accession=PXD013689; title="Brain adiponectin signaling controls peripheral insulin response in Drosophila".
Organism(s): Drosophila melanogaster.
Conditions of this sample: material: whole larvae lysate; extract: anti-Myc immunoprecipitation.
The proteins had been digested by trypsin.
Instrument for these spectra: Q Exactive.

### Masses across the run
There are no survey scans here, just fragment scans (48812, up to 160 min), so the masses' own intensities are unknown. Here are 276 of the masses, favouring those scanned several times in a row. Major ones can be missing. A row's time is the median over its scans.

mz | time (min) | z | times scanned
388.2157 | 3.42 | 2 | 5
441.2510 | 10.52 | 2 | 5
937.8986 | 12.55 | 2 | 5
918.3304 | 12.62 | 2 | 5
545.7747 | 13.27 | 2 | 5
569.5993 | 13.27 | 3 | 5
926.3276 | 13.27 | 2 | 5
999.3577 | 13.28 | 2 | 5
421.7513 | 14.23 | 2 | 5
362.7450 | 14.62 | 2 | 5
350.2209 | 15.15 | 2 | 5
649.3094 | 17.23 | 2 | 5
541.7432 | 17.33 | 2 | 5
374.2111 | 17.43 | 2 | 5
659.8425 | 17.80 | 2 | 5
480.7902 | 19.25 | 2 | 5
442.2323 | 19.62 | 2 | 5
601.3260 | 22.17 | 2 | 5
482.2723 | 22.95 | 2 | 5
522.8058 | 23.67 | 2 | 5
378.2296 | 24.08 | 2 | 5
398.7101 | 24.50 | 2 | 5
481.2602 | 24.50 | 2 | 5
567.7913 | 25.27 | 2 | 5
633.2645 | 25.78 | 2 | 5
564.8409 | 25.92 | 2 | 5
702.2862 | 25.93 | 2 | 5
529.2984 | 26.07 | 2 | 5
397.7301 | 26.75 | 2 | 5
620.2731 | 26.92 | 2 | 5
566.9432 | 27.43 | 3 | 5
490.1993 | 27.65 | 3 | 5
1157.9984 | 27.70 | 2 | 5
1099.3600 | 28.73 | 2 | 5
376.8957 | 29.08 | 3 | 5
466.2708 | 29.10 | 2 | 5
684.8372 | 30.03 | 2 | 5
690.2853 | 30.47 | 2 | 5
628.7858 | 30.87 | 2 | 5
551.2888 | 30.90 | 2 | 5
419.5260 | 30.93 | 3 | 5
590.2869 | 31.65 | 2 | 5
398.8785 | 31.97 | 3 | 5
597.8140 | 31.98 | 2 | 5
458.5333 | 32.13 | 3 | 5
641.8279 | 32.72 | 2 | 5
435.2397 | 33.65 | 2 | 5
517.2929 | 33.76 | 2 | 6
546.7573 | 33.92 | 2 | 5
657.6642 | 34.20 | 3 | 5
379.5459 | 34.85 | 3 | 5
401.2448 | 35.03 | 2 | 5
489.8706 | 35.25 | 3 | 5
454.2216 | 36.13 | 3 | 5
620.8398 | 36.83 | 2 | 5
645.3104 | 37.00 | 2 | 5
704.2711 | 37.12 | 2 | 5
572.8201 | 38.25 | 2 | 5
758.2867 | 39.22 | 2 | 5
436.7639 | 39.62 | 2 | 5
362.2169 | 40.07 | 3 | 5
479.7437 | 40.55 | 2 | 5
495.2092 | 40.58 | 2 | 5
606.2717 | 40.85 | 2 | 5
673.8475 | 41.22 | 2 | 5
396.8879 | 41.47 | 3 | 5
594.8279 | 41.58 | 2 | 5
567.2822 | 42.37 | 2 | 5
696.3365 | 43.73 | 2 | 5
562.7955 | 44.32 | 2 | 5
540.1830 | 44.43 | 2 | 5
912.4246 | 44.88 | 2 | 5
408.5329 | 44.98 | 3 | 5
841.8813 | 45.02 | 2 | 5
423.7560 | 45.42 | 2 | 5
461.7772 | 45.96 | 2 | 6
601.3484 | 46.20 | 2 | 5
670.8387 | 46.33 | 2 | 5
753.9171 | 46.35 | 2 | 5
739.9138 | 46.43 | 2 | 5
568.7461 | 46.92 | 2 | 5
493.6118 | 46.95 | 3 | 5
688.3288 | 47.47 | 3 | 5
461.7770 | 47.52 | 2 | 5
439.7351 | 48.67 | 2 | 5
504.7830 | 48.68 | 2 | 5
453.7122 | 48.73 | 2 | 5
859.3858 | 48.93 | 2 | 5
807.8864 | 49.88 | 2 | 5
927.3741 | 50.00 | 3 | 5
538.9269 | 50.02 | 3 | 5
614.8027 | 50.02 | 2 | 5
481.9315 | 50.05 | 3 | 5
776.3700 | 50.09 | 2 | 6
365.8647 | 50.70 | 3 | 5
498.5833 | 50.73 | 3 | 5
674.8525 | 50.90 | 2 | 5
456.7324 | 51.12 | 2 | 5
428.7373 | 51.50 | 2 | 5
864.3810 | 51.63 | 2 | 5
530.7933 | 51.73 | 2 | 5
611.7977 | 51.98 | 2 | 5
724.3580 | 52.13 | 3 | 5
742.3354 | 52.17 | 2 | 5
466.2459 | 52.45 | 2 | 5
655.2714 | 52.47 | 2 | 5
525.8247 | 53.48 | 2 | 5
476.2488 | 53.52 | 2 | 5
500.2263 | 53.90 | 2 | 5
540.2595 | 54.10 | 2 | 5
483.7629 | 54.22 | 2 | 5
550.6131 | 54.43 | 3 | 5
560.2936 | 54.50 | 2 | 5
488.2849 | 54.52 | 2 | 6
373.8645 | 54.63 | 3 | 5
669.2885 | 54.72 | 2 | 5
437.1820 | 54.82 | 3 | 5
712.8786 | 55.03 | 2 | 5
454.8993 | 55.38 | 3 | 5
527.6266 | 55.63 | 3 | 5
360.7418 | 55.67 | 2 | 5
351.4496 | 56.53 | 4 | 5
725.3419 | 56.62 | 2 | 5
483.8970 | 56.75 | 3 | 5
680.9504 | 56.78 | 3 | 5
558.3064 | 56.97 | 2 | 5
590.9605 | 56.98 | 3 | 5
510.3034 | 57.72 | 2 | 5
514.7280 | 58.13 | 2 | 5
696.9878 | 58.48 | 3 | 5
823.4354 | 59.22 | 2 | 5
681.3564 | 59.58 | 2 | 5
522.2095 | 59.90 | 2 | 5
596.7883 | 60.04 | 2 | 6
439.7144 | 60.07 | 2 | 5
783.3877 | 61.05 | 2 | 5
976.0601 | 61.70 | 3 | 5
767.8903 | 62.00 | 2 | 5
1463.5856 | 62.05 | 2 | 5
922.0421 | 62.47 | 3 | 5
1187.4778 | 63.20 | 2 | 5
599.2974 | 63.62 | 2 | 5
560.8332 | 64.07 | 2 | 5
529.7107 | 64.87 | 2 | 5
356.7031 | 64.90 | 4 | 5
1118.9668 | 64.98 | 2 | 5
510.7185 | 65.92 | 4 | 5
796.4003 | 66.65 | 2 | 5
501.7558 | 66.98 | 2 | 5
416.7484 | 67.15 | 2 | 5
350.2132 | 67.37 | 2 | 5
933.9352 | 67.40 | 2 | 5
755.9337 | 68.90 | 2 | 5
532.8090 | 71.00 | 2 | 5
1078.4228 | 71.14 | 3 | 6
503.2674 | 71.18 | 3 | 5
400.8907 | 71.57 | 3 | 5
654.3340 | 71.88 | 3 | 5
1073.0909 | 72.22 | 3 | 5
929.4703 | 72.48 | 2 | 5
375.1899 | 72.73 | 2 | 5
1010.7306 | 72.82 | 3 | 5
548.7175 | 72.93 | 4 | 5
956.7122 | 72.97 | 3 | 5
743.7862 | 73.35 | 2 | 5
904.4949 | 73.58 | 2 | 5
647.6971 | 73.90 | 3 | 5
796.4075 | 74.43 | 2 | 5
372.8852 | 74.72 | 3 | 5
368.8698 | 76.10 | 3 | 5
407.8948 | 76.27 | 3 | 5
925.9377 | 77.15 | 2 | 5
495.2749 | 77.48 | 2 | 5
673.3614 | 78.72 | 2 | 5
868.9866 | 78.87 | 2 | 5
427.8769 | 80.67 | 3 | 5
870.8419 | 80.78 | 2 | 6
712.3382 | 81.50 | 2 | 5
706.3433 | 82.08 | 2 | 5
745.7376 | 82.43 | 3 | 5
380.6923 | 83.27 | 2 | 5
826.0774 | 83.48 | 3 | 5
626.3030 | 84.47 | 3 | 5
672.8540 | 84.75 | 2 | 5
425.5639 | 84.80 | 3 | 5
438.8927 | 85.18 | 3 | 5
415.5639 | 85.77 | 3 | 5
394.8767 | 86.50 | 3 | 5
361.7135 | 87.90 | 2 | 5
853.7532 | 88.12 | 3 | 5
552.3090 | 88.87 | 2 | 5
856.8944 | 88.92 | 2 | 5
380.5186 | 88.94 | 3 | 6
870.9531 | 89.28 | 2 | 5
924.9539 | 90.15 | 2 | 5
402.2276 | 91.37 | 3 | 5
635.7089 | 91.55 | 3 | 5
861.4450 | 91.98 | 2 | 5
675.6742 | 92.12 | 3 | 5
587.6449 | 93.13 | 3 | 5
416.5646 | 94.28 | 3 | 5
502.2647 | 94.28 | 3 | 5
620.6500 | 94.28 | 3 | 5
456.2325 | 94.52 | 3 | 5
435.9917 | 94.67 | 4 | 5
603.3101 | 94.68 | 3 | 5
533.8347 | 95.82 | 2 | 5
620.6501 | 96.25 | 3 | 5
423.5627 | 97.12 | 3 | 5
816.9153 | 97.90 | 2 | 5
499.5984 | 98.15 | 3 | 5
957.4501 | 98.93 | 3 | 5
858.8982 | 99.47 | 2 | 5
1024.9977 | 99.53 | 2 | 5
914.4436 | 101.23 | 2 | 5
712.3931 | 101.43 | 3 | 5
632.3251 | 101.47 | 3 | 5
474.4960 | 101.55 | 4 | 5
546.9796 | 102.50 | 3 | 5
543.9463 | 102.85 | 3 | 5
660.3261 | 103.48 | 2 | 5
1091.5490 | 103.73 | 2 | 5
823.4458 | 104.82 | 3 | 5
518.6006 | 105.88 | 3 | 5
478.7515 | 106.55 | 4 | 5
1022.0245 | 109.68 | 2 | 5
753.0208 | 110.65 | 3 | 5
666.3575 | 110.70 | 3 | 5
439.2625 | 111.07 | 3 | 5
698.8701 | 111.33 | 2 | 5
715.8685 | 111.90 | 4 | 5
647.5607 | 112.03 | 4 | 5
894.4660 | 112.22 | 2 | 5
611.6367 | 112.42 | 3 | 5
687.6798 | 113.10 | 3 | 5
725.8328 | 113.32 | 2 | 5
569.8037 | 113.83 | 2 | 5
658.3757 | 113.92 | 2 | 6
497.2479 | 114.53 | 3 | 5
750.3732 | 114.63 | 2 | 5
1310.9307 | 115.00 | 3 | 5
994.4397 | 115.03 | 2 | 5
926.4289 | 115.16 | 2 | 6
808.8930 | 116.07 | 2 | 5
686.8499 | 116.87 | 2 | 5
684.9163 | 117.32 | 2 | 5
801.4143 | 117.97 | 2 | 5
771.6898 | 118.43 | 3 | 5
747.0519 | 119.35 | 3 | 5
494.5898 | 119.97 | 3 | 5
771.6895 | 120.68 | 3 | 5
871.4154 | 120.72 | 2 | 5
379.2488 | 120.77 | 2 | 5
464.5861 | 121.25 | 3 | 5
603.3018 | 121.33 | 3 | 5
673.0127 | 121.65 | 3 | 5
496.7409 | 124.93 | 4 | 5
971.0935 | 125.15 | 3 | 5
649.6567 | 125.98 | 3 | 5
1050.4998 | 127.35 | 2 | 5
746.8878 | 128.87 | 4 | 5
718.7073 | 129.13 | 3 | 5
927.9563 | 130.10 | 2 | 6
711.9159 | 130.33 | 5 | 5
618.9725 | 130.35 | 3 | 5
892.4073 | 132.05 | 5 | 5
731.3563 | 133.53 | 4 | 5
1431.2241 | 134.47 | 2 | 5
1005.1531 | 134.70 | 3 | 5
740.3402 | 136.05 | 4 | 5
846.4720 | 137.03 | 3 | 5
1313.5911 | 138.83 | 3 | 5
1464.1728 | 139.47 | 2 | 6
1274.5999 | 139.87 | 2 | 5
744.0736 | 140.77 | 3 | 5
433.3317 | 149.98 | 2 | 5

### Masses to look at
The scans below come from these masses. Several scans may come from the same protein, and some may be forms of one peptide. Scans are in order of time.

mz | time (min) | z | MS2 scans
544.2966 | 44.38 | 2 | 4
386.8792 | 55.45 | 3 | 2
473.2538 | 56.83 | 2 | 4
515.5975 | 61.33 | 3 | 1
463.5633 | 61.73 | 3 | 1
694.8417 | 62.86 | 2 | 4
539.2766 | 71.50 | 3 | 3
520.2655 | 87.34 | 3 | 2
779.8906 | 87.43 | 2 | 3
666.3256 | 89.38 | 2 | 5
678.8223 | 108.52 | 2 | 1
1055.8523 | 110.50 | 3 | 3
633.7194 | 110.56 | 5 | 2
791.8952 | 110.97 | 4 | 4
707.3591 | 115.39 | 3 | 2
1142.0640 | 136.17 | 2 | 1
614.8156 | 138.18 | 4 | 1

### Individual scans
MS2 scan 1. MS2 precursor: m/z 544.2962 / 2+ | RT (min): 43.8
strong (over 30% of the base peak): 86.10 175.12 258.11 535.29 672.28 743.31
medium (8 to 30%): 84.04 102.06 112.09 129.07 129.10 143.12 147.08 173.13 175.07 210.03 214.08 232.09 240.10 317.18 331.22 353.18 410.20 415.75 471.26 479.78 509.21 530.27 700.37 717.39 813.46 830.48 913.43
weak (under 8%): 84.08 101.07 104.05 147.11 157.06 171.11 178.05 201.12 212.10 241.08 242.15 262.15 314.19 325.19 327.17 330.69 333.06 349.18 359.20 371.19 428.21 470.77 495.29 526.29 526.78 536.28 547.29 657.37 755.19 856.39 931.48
Peak identities:
y1: 175.12
y2: 331.22
y4: 547.29
y5^2+: 330.69
y6: 717.39
y6^2+: 359.20
y7: 830.48
y7^2+: 415.75
y8^2+: 479.78
b2: 258.11
b3: 371.19
b4: 428.21
y2-NH3: 314.19
y4-NH3: 530.27
y6-NH3: 700.37
y7-NH3: 813.46
y8-H2O^2+: 470.77
y8-NH3^2+: 471.26
b2-H2O: 240.10
b2-NH3: 241.08
b3-H2O: 353.18
b4-H2O: 410.20
a1: 102.06
precursor-H2O^2+: 535.29
LG-CO internal: 143.12
LG internal: 171.11
IS-CO internal: 173.13
IS internal: 201.12
QL internal: 242.15
imm. E-H2O: 84.04
imm. L/I: 86.10
imm. Q: 101.07
imm. R-NH3: 112.09
Interpretation: EQLGISERR, 99%
Source protein: Myosin heavy chain, muscle (Mhc, P05661)

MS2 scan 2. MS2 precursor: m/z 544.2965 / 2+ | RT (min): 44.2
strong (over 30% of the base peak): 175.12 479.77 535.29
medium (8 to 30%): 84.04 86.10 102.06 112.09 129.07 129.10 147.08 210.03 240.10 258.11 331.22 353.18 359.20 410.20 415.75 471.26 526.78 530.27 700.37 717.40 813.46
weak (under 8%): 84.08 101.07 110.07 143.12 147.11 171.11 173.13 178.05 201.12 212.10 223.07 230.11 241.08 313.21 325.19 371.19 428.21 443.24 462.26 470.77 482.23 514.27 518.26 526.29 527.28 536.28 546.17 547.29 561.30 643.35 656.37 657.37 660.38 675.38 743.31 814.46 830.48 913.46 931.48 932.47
The same precursor as scan 1 and at about the same time. Shared peaks include that scan's y1, y2, y4, y6, y6^2+, y7, y7^2+ and y8^2+.
Peak identities:
y1: 175.12
y2: 331.22
y4: 547.29
y5: 660.38
y6: 717.40
y6^2+: 359.20
y7: 830.48
y7^2+: 415.75
y8^2+: 479.77
b2: 258.11
b3: 371.19
b4: 428.21
b8: 913.46
y2-H2O: 313.21
y3-NH3: 443.24
y4-NH3: 530.27
y5-NH3: 643.35
y6-NH3: 700.37
y7-NH3: 813.46
y8-H2O^2+: 470.77
y8-NH3^2+: 471.26
b2-H2O: 240.10
b2-NH3: 241.08
b3-H2O: 353.18
b4-H2O: 410.20
a1: 102.06
a2: 230.11
precursor-H2O^2+: 535.29
LG-CO internal: 143.12
LG internal: 171.11
IS-CO internal: 173.13
IS internal: 201.12
imm. E-H2O: 84.04
imm. L/I: 86.10
imm. Q: 101.07
imm. R-NH3: 112.09
Interpretation: EQLGISERR, 99%
Source protein: Myosin heavy chain, muscle (Mhc, P05661)

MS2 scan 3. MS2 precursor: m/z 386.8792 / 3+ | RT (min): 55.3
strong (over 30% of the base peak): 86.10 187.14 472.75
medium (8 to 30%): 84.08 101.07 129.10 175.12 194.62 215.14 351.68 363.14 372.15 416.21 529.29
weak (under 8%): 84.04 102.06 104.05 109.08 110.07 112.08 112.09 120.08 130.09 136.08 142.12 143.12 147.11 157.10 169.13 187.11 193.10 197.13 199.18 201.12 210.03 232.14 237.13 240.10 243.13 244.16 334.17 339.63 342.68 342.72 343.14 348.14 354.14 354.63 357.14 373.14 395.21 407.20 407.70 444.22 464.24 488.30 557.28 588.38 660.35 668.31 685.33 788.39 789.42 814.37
Peak identities:
y1: 175.12
y2: 232.14
y3^2+: 194.62
y6^2+: 351.68
y7^2+: 416.21
y8^2+: 472.75
y9^2+: 529.29
b2: 215.14
y4-H2O^2+: 243.13
y5-NH3: 557.28
y6-NH3: 685.33
y6-H2O^2+: 342.68
y7-H2O^2+: 407.20
y7-NH3^2+: 407.70
y8-NH3^2+: 464.24
b2-H2O: 197.13
a2: 187.14
imm. E-H2O: 84.04
imm. L/I: 86.10
imm. Q: 101.07
imm. E: 102.06
imm. R-NH3: 112.09
Interpretation: TLLEQADRGR, 99%
Source protein: Myosin heavy chain, muscle (Mhc, P05661)

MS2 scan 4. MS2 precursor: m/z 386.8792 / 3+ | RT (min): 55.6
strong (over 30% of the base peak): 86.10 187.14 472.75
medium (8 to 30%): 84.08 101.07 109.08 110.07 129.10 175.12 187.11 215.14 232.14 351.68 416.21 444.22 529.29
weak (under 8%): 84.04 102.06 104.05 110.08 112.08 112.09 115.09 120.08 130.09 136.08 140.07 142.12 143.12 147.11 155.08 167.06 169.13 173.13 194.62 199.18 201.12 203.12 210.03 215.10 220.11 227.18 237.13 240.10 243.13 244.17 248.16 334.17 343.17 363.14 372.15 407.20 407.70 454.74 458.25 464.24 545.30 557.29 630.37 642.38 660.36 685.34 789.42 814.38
The same precursor as scan 3 and at about the same time. The peaks in common include scan 3's b2, y1, y2, y3^2+, y6^2+, y7^2+, y8^2+ and y9^2+.
Peak identities:
y1: 175.12
y2: 232.14
y3^2+: 194.62
y6^2+: 351.68
y7^2+: 416.21
y8^2+: 472.75
y9^2+: 529.29
b2: 215.14
y4-H2O^2+: 243.13
y6-NH3: 685.34
y6-NH3^2+: 343.17
y7-NH3: 814.38
y7-H2O^2+: 407.20
y8-NH3^2+: 464.24
a2: 187.14
LL-CO internal: 199.18
LL internal: 227.18
imm. E-H2O: 84.04
imm. L/I: 86.10
imm. Q: 101.07
imm. E: 102.06
imm. R-NH3: 112.09
Interpretation: TLLEQADRGR, 99%
Source protein: Myosin heavy chain, muscle (Mhc, P05661)

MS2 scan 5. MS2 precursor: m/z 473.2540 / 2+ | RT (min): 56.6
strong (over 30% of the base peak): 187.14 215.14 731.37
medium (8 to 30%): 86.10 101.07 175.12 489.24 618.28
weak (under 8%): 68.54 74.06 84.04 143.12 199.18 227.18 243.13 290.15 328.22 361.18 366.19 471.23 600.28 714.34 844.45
Compared with scan 3, the neutral mass is about 213.12 Da lighter. Shared peaks include that scan's b2 and y1. Moved by the same mass, divided by the ion's charge: scan 3's y8^2+ to 366.19 (y6^2+ here).
Peak identities:
y1: 175.12
y2: 290.15
y3: 361.18
y4: 489.24
y5: 618.28
y6: 731.37
y6^2+: 366.19
y7: 844.45
b2: 215.14
b3: 328.22
y4-H2O: 471.23
y5-H2O: 600.28
y6-NH3: 714.34
a1: 74.06
a2: 187.14
LL-CO internal: 199.18
LL internal: 227.18
LE internal: 243.13
imm. E-H2O: 84.04
imm. L/I: 86.10
imm. Q: 101.07
Interpretation: TLLEQADR, 99%
Source protein: Myosin heavy chain, muscle (Mhc, P05661)

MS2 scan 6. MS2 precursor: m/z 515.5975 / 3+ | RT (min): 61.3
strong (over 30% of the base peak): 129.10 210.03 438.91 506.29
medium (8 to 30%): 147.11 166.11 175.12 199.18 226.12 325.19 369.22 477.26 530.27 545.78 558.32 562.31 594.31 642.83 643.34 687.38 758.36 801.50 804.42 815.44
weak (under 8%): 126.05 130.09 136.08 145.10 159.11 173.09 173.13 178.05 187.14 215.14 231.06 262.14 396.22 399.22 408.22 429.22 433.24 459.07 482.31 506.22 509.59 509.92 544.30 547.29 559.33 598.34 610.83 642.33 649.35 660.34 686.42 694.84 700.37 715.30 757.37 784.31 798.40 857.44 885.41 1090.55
Against scan 2, the neutral mass is about 457.19 Da heavier. Recurring here: scan 2's y1 and y4. Shifted by that mass: scan 2's b2 to 715.30 (b6 here), b4 to 885.41 (b8 here).
Peak identities:
y1: 175.12
y2^2+: 166.11
y4: 547.29
y9^2+: 544.30
y11^3+: 438.91
y12^3+: 477.26
b2: 231.06
b6: 715.30
b8: 885.41
y4-NH3: 530.27
y6-NH3: 700.37
y11-NH3^2+: 649.35
precursor-H2O^3+: 509.59
precursor-NH3^3+: 509.92
Interpretation: DDAREQLGISERR, 90%
Source protein: Myosin heavy chain, muscle (Mhc, P05661)

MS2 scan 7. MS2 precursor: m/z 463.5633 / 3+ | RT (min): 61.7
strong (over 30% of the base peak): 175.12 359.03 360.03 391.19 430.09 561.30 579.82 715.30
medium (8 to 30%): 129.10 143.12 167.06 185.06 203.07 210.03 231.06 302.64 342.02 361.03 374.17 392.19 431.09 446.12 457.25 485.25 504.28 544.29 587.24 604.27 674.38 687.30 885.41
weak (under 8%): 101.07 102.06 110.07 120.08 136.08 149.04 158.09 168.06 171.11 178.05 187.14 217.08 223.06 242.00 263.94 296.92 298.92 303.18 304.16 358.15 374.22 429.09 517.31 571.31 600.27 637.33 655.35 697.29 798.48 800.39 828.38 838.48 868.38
Against scan 6, this peptide measures about 156.10 Da lighter. The peaks in common include that scan's b2, b6, b8 and y1. Moved by the same mass: that scan's y4 to 391.19 (y3 here).
Peak identities:
y1: 175.12
y2: 304.16
y3: 391.19
y4: 504.28
y5: 561.30
y6: 674.38
y9^2+: 544.29
y10^2+: 579.82
y11^2+: 637.33
b2: 231.06
b5: 587.24
b6: 715.30
b6^2+: 358.15
b7: 828.38
b8: 885.41
y1-NH3: 158.09
y3-NH3: 374.17
y10-NH3^2+: 571.31
b6-H2O: 697.29
b8-NH3: 868.38
a2: 203.07
a6: 687.30
a7: 800.39
LG-CO internal: 143.12
LG internal: 171.11
SE internal: 217.08
AREQ internal: 485.25
imm. Q: 101.07
imm. E: 102.06
Interpretation: DDAREQLGISER, 99%
Source protein: Myosin heavy chain, muscle (Mhc, P05661)

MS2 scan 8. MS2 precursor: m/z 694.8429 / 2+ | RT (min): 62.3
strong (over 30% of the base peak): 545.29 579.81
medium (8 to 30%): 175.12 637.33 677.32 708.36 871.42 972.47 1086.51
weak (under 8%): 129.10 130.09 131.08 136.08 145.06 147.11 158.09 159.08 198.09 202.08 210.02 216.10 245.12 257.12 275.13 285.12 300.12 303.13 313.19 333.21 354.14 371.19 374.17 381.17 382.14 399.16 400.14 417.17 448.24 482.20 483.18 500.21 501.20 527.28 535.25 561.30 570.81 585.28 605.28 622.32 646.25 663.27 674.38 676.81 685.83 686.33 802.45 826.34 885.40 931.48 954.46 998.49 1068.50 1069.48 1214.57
The same neutral mass as scan 7, at another charge. Shared peaks include that scan's b8, y1, y5, y6, y10^2+ and y11^2+.
Peak identities:
y1: 175.12
y5: 561.30
y6: 674.38
y7: 802.45
y8: 931.48
y10^2+: 579.81
y11^2+: 637.33
b8: 885.40
b9: 998.49
b11: 1214.57
y1-NH3: 158.09
y3-NH3: 374.17
y10-H2O^2+: 570.81
b10-NH3: 1068.50
precursor-H2O^2+: 685.83
precursor-NH3^2+: 686.33
EQL internal: 371.19
Interpretation: DDAREQLGISER, 99%
Source protein: Myosin heavy chain, muscle (Mhc, P05661)

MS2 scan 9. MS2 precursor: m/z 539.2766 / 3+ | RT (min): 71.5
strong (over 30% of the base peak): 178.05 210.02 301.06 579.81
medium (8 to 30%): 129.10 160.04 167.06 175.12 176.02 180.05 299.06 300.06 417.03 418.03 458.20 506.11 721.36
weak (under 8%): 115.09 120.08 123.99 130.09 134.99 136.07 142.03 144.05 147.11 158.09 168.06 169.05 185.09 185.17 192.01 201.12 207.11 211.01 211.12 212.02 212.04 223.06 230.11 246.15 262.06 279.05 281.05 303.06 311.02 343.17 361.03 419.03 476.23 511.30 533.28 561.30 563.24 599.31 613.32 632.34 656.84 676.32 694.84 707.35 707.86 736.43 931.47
Compared with scan 8, the neutral mass is about 227.14 Da heavier. Recurring here: scan 8's y1, y5, y8 and y10^2+.
Peak identities:
y1: 175.12
y5: 561.30
y8: 931.47
y10^2+: 579.81
y12^2+: 694.84
b3: 343.17
b4: 458.20
b11^2+: 613.32
b12^2+: 656.84
b13^2+: 721.36
y1-NH3: 158.09
b2-NH3: 211.12
precursor-H2O^3+: 533.28
Interpretation: ARDDAREQLGISER, 99%
Source protein: Myosin heavy chain, muscle (Mhc, P05661)

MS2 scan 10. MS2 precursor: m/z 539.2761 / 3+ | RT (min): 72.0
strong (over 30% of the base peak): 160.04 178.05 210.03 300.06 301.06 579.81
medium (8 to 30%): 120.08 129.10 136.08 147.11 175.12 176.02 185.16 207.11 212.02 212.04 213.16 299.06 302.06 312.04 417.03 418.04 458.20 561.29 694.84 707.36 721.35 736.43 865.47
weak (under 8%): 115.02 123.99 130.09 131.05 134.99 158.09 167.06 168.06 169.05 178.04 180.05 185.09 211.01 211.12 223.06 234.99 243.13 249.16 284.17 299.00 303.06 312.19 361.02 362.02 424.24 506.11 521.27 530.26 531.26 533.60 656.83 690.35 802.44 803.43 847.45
Same precursor as scan 9 and at about the same time. Recurring here: that scan's b4, b12^2+, b13^2+, y1, y5, y10^2+ and y12^2+.
Peak identities:
y1: 175.12
y5: 561.29
y7: 802.44
y10^2+: 579.81
y12^2+: 694.84
b4: 458.20
b12^2+: 656.83
b13^2+: 721.35
y1-NH3: 158.09
b2-NH3: 211.12
precursor-NH3^3+: 533.60
Interpretation: ARDDAREQLGISER, 90%
Source protein: Myosin heavy chain, muscle (Mhc, P05661)

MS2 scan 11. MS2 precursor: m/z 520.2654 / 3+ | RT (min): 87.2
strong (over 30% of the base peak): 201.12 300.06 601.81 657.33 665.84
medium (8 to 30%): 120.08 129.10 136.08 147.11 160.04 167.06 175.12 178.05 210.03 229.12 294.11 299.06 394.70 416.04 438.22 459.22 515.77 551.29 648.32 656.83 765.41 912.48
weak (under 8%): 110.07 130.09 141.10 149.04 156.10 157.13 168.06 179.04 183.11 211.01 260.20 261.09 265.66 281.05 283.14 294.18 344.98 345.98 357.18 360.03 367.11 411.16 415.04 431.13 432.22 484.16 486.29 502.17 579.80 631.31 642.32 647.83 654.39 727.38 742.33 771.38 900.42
Peak identities:
y1: 175.12
y4^2+: 265.66
y6^2+: 394.70
y7^2+: 459.22
y8^2+: 515.77
y9^2+: 551.29
y10^2+: 601.81
y11^2+: 665.84
b2: 229.12
b3: 357.18
b8: 900.42
y11-H2O^2+: 656.83
b11-H2O^2+: 648.32
a2: 201.12
Interpretation: DIQTALEEEQRAR, 99%
Source protein: Myosin heavy chain, muscle (Mhc, P05661)

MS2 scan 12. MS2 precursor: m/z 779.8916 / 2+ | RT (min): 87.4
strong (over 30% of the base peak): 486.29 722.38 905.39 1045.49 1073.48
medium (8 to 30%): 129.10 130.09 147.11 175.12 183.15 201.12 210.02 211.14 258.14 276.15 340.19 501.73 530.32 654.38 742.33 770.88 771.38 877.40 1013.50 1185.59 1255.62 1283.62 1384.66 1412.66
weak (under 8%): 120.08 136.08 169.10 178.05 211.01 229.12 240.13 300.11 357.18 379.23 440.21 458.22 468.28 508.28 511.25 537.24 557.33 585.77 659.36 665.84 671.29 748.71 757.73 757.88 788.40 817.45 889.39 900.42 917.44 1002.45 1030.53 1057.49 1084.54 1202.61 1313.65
The same neutral mass as scan 11, in a different charge state and at about the same time. Shared peaks include scan 11's b2, b3, b8, y1 and y11^2+.
Peak identities:
y1: 175.12
y4: 530.32
y5: 659.36
y6: 788.40
y7: 917.44
y8: 1030.53
y10: 1202.61
y11^2+: 665.84
y12^2+: 722.38
b2: 229.12
b3: 357.18
b4: 458.22
b7: 771.38
b8: 900.42
b11: 1313.65
b12: 1384.66
y8-NH3: 1013.50
y9-NH3: 1084.54
y10-NH3: 1185.59
b4-H2O: 440.21
b5-H2O: 511.25
a2: 201.12
precursor-H2O^2+: 770.88
Interpretation: DIQTALEEEQRAR, 99%
Source protein: Myosin heavy chain, muscle (Mhc, P05661)

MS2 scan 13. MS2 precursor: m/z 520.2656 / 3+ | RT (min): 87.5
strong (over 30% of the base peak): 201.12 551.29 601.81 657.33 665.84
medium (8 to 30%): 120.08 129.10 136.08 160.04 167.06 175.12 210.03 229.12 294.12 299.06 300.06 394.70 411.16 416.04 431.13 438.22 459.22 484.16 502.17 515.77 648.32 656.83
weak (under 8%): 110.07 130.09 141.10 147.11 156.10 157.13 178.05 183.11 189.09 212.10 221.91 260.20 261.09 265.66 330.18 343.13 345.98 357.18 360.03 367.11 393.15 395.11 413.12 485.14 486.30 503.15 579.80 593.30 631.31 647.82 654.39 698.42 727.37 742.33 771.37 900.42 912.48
The same precursor as scan 11 and at about the same time. Shared peaks include scan 11's y1, y4^2+, y6^2+, y7^2+, y8^2+, y9^2+, y10^2+ and y11^2+.
Peak identities:
y1: 175.12
y4^2+: 265.66
y5^2+: 330.18
y6^2+: 394.70
y7^2+: 459.22
y8^2+: 515.77
y9^2+: 551.29
y10^2+: 601.81
y11^2+: 665.84
b2: 229.12
b3: 357.18
y10-NH3^2+: 593.30
y11-H2O^2+: 656.83
a2: 201.12
Interpretation: DIQTALEEEQRAR, 99%
Source protein: Myosin heavy chain, muscle (Mhc, P05661)

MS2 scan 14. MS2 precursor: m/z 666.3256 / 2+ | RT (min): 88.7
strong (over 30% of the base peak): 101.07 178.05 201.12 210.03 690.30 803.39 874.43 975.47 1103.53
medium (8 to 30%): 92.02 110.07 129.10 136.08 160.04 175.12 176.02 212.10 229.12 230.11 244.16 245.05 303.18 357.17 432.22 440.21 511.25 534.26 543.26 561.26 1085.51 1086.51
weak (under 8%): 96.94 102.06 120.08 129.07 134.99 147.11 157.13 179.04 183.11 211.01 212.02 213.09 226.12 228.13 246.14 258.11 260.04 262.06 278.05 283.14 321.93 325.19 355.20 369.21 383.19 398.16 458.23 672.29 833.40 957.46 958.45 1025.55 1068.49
Against scan 12, this peptide measures about 227.13 Da lighter. Shared peaks include scan 12's b2, b3, b4 and y1. Moved by the same mass: scan 12's y5 to 432.22 (y3 here), y6 to 561.26 (y4 here), y7 to 690.30 (y5 here), y8 to 803.39 (y6 here), y10 to 975.47 (y8 here).
Peak identities:
y1: 175.12
y2: 303.18
y3: 432.22
y4: 561.26
y5: 690.30
y6: 803.39
y7: 874.43
y8: 975.47
y9: 1103.53
b2: 229.12
b3: 357.17
b4: 458.23
y5-H2O: 672.29
y8-H2O: 957.46
y8-NH3: 958.45
y9-NH3: 1086.51
y9-H2O^2+: 543.26
b4-H2O: 440.21
b5-H2O: 511.25
a2: 201.12
QT-H2O internal: 212.10
QT internal: 230.11
EQ internal: 258.11
imm. Q: 101.07
imm. E: 102.06
Interpretation: DIQTALEEEQR, 99%
Source protein: Myosin heavy chain, muscle (Mhc, P05661)

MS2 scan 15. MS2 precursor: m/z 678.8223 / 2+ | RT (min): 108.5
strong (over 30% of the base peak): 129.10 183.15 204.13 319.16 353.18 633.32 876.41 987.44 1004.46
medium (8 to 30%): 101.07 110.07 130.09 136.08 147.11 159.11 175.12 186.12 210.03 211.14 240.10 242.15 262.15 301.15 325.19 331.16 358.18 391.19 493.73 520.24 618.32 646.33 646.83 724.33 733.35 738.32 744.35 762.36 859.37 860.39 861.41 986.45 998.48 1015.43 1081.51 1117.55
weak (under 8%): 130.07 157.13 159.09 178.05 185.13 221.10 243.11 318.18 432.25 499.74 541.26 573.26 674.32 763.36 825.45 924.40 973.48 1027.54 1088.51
Peak identities:
y1: 175.12
y2: 262.15
y3: 391.19
y4: 520.24
y5: 633.32
y6: 762.36
y7: 876.41
y8: 1004.46
y9: 1117.55
b3: 240.10
b4: 353.18
b7: 724.33
y6-H2O: 744.35
y7-NH3: 859.37
y8-H2O: 986.45
y8-NH3: 987.44
y8-H2O^2+: 493.73
a4: 325.19
AL-CO internal: 157.13
AL internal: 185.13
LQ internal: 242.15
QN internal: 243.11
imm. Q: 101.07
Interpretation: AN(-17.03)ALQNELEESR, 70%
Source protein: Myosin heavy chain, muscle (Mhc, P05661), if the peptide is right

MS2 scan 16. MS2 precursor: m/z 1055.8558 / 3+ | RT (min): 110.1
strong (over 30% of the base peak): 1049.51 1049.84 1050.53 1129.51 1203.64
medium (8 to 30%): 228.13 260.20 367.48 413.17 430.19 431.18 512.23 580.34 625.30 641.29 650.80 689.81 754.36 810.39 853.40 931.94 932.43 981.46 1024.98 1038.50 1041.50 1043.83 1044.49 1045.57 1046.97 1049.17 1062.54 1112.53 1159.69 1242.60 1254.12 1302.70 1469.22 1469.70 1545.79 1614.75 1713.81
Peak identities:
y10: 1045.57
y12: 1203.64
y13: 1302.70
y15: 1545.79
y20^2+: 1062.54
b9: 1041.50
b10: 1112.53
b11^2+: 625.30
b12^2+: 689.81
b14^2+: 810.39
b16^2+: 931.94
b17^2+: 981.46
b18^2+: 1024.98
precursor-H2O^3+: 1049.51
precursor-NH3^3+: 1049.84
LN internal: 228.13
NEVS internal: 430.19
Interpretation: RQAEQELADAHEQLNEVSAQNASISAAKR selected as M+1, 90%
Source protein: Myosin heavy chain, muscle (Mhc, P05661)

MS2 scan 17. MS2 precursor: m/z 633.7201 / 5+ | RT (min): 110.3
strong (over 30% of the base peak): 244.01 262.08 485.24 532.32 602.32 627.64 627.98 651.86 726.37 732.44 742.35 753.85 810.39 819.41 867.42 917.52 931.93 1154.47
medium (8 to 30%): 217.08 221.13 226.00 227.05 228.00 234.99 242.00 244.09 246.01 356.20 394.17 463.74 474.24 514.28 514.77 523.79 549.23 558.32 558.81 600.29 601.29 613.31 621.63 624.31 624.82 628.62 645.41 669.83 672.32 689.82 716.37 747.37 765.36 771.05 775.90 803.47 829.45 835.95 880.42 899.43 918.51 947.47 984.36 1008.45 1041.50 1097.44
Peak identities:
y5: 532.32
y6: 645.41
y7: 732.44
y8: 803.47
y9: 917.52
y11^2+: 558.81
y12^2+: 602.32
y13^2+: 651.86
y14^2+: 716.37
b3: 356.20
b4: 485.24
b5: 613.31
b6: 742.35
b8^2+: 463.74
b9: 1041.50
b12^2+: 689.82
b13^2+: 753.85
b14^2+: 810.39
b15^2+: 867.42
b16^2+: 931.93
b16^3+: 621.63
y10-H2O^2+: 514.28
y10-NH3^2+: 514.77
NE internal: 244.09
Interpretation: RQAEQELADAHEQLNEVSAQNASISAAKR, 99%
Source protein: Myosin heavy chain, muscle (Mhc, P05661)

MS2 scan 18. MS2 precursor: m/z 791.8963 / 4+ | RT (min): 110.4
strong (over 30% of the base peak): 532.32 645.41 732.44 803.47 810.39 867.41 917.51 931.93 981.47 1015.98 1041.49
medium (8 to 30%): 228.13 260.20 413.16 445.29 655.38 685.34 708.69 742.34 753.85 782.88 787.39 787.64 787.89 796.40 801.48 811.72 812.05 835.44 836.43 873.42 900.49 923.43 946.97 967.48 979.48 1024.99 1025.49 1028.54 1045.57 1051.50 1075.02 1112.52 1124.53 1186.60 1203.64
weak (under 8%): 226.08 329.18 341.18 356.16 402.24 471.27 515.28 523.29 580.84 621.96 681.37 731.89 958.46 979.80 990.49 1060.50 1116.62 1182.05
Same neutral mass as scan 17, in a different charge state and at about the same time. Shared peaks include that scan's b14^2+, b15^2+, b16^2+, y5, y6, y7, y8 and y9.
Peak identities:
y4: 445.29
y5: 532.32
y6: 645.41
y7: 732.44
y8: 803.47
y8^2+: 402.24
y9: 917.51
y10: 1045.57
y10^2+: 523.29
y11: 1116.62
y12: 1203.64
y20^3+: 708.69
b6: 742.34
b9: 1041.49
b10: 1112.52
b13^2+: 753.85
b14^2+: 810.39
b15^2+: 867.41
b16^2+: 931.93
b17^2+: 981.47
b18^2+: 1024.99
b19^2+: 1060.50
b20^2+: 1124.53
b22^3+: 811.72
y9-NH3: 900.49
y10-NH3: 1028.54
y12-NH3: 1186.60
b16-NH3^2+: 923.43
b18-H2O^2+: 1015.98
b19-H2O^2+: 1051.50
precursor-H2O^4+: 787.39
precursor-NH3^4+: 787.64
LN internal: 228.13
precursor-NH3^4+ 13C: 787.89
b22^3+ 13C: 812.05
b18^2+ 13C: 1025.49
Interpretation: RQAEQELADAHEQLNEVSAQNASISAAKR, 99%
Source protein: Myosin heavy chain, muscle (Mhc, P05661)

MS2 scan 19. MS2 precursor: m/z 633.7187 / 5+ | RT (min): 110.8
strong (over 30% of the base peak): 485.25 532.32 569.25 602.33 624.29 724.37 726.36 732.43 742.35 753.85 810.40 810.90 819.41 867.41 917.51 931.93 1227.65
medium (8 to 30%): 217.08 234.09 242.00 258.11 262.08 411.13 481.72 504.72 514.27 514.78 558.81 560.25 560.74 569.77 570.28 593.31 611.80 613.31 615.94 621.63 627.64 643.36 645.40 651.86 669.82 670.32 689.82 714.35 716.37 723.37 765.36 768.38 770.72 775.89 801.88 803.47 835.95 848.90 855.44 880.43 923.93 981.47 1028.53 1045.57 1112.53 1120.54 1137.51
The same neutral mass as scan 18, at another charge and at about the same time. Recurring here: scan 18's b16^2+, b17^2+, y5, y6, y7, y8, y9 and y10.
Peak identities:
y5: 532.32
y6: 645.40
y7: 732.43
y8: 803.47
y9: 917.51
y10: 1045.57
y11^2+: 558.81
y12^2+: 602.33
y13^2+: 651.86
y14^2+: 716.37
y22^3+: 770.72
b4: 485.25
b5: 613.31
b6: 742.35
b7: 855.44
b10: 1112.53
b12^2+: 689.82
b13^2+: 753.85
b14^2+: 810.40
b15^2+: 867.41
b16^2+: 931.93
b16^3+: 621.63
b17^2+: 981.47
y10-NH3: 1028.53
y10-NH3^2+: 514.78
y12-H2O^2+: 593.31
b14-NH3^2+: 801.88
a6: 714.35
EQ internal: 258.11
b14^2+ 13C: 810.90
Interpretation: RQAEQELADAHEQLNEVSAQNASISAAKR, 99%
Source protein: Myosin heavy chain, muscle (Mhc, P05661)

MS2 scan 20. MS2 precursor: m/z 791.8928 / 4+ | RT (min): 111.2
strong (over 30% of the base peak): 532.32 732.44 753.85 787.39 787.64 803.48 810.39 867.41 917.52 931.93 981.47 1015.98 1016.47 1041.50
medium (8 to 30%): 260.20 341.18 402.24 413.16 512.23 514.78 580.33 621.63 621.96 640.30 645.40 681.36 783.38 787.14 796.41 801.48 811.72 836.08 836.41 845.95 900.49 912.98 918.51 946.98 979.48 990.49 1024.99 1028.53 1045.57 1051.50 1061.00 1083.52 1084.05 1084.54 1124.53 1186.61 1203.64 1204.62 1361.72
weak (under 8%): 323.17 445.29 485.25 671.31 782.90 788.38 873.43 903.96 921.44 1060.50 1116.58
Same precursor as scan 18. Recurring here: scan 18's y5, y6, y7, y8, y8^2+, y9, y10 and y12.
Peak identities:
y4: 445.29
y5: 532.32
y6: 645.40
y7: 732.44
y8: 803.48
y8^2+: 402.24
y9: 917.52
y10: 1045.57
y12: 1203.64
b4: 485.25
b9: 1041.50
b13^2+: 753.85
b14^2+: 810.39
b15^2+: 867.41
b16^2+: 931.93
b16^3+: 621.63
b17^2+: 981.47
b18^2+: 1024.99
b19^2+: 1060.50
b20^2+: 1124.53
b22^3+: 811.72
y9-NH3: 900.49
y10-NH3: 1028.53
y10-NH3^2+: 514.78
y12-NH3: 1186.61
b18-H2O^2+: 1015.98
b18-NH3^2+: 1016.47
b19-H2O^2+: 1051.50
precursor-H2O^4+: 787.39
precursor-NH3^4+: 787.64
Interpretation: RQAEQELADAHEQLNEVSAQNASISAAKR, 90%
Source protein: Myosin heavy chain, muscle (Mhc, P05661)

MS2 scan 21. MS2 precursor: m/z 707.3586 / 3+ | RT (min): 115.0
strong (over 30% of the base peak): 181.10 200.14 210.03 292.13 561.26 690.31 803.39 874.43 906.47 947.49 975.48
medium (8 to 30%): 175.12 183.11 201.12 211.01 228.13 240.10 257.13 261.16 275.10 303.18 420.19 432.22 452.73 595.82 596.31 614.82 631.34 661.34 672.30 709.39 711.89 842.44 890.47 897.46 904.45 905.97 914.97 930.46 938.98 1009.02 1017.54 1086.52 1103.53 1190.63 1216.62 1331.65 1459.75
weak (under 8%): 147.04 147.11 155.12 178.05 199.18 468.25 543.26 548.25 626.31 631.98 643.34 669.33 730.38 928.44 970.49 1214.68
Against scan 14, this peptide measures about 788.42 Da heavier. Shared peaks include that scan's y2, y3, y4, y5, y6, y7, y8 and y9. Moved by the same mass: that scan's b2 to 1017.54 (b8 here).
Peak identities:
y1: 175.12
y2: 303.18
y3: 432.22
y4: 561.26
y5: 690.31
y6: 803.39
y7: 874.43
y8: 975.48
y9: 1103.53
y10: 1216.62
y11: 1331.65
y12: 1459.75
y12^2+: 730.38
y15^2+: 914.97
b2: 292.13
b3: 420.19
b4: 548.25
b5: 661.34
b7: 904.45
b7^2+: 452.73
b8: 1017.54
y5-H2O: 672.30
y9-NH3: 1086.52
y14-NH3^2+: 842.44
y15-H2O^2+: 905.97
y15-NH3^2+: 906.47
y16-NH3^2+: 970.49
b2-NH3: 275.10
b10-H2O^2+: 614.82
QQ internal: 257.13
Interpretation: YQQQLKDIQTALEEEQR, 99%
Source protein: Myosin heavy chain, muscle (Mhc, P05661)

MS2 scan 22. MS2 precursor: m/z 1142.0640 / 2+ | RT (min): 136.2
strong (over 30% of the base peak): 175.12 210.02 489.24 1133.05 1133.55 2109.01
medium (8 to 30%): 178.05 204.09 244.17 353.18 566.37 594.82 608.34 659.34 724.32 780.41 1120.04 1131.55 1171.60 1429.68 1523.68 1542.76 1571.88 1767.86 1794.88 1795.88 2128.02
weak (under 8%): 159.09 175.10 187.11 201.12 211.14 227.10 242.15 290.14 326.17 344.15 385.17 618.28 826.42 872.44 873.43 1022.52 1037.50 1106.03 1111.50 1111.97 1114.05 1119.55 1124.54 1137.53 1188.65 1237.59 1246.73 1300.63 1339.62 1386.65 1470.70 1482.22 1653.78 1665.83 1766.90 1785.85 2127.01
Peak identities:
y1: 175.12
y2: 290.14
y4: 489.24
y5: 618.28
y10: 1188.65
y10^2+: 594.82
y11^2+: 659.34
y13^2+: 780.41
y17^2+: 1022.52
b4: 353.18
b7: 724.32
b15: 1665.83
b16: 1794.88
b19: 2109.01
y3-NH3: 344.15
y10-NH3: 1171.60
y11-NH3: 1300.63
y12-NH3: 1429.68
y13-NH3: 1542.76
y15-NH3: 1785.85
a16: 1766.90
precursor-H2O^2+: 1133.05
precursor-NH3^2+: 1133.55
LQ internal: 242.15
b16 13C: 1795.88
Interpretation: AN(-17.03)ALQNELEESRTLLEQADR, 35%
Source protein: Myosin heavy chain, muscle (Mhc, P05661), if the peptide is right

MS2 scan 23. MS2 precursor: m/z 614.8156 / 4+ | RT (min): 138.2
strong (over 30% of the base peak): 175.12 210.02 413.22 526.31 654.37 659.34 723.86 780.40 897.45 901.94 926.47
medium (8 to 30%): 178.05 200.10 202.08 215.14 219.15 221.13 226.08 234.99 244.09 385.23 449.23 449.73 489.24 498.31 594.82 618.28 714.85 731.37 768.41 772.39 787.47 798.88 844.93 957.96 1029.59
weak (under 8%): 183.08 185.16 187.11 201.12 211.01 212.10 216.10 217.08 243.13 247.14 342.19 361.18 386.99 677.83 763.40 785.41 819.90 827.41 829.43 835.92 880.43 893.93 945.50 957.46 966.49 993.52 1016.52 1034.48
Against scan 5, this peptide measures about 1510.74 Da heavier. Recurring here: that scan's y1, y3, y4, y5 and y6.
Peak identities:
y1: 175.12
y3: 361.18
y4: 489.24
y5: 618.28
y6: 731.37
y8: 945.50
y10^2+: 594.82
y11^2+: 659.34
y12^2+: 723.86
y13^2+: 780.40
y14^2+: 844.93
y15^2+: 901.94
b3: 342.19
b4: 413.22
b5: 526.31
b6: 654.37
b7: 768.41
b8: 897.45
b8^2+: 449.23
y12-H2O^2+: 714.85
y14-H2O^2+: 835.92
y16-NH3^2+: 957.46
b8-NH3: 880.43
a4: 385.23
a5: 498.31
QA internal: 200.10
TL internal: 215.14
NE-CO internal: 216.10
ES internal: 217.08
NE-H2O internal: 226.08
EL internal: 243.13
NE internal: 244.09
Interpretation: RANALQNELEESRTLLEQADR, 99%
Source protein: Myosin heavy chain, muscle (Mhc, P05661)

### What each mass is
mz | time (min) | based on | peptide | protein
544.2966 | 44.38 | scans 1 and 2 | EQLGISERR | Mhc
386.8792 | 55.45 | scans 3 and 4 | TLLEQADRGR | Mhc
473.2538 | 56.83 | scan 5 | TLLEQADR | Mhc
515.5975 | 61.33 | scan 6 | DDAREQLGISERR | Mhc
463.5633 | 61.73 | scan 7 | DDAREQLGISER | Mhc
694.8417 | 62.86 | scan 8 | DDAREQLGISER | Mhc
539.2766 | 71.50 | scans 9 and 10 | ARDDAREQLGISER | Mhc
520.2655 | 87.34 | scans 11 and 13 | DIQTALEEEQRAR | Mhc
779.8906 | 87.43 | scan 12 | DIQTALEEEQRAR | Mhc
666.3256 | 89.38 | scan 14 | DIQTALEEEQR | Mhc
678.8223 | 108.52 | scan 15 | AN(-17.03)ALQNELEESR (uncertain) | Mhc, if the peptide is right
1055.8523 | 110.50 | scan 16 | RQAEQELADAHEQLNEVSAQNASISAAKR selected as M+1 | Mhc
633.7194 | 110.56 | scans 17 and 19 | RQAEQELADAHEQLNEVSAQNASISAAKR | Mhc
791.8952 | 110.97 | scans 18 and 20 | RQAEQELADAHEQLNEVSAQNASISAAKR | Mhc
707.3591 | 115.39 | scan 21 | YQQQLKDIQTALEEEQR | Mhc
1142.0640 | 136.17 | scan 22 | AN(-17.03)ALQNELEESRTLLEQADR (only a guess) | Mhc, if the peptide is right
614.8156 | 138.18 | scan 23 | RANALQNELEESRTLLEQADR | Mhc

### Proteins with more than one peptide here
- Scans 1, 2, 3, 4, 5, 6, 7, 8, 9, 10, 11, 12, 13, 14, 16, 17, 18, 19, 20, 21 and 23: 11 peptides of Myosin heavy chain, muscle (Mhc, P05661). These scans cover residues 1645-1727 of its 1962 residues. Scans 15 and 22 may belong here too.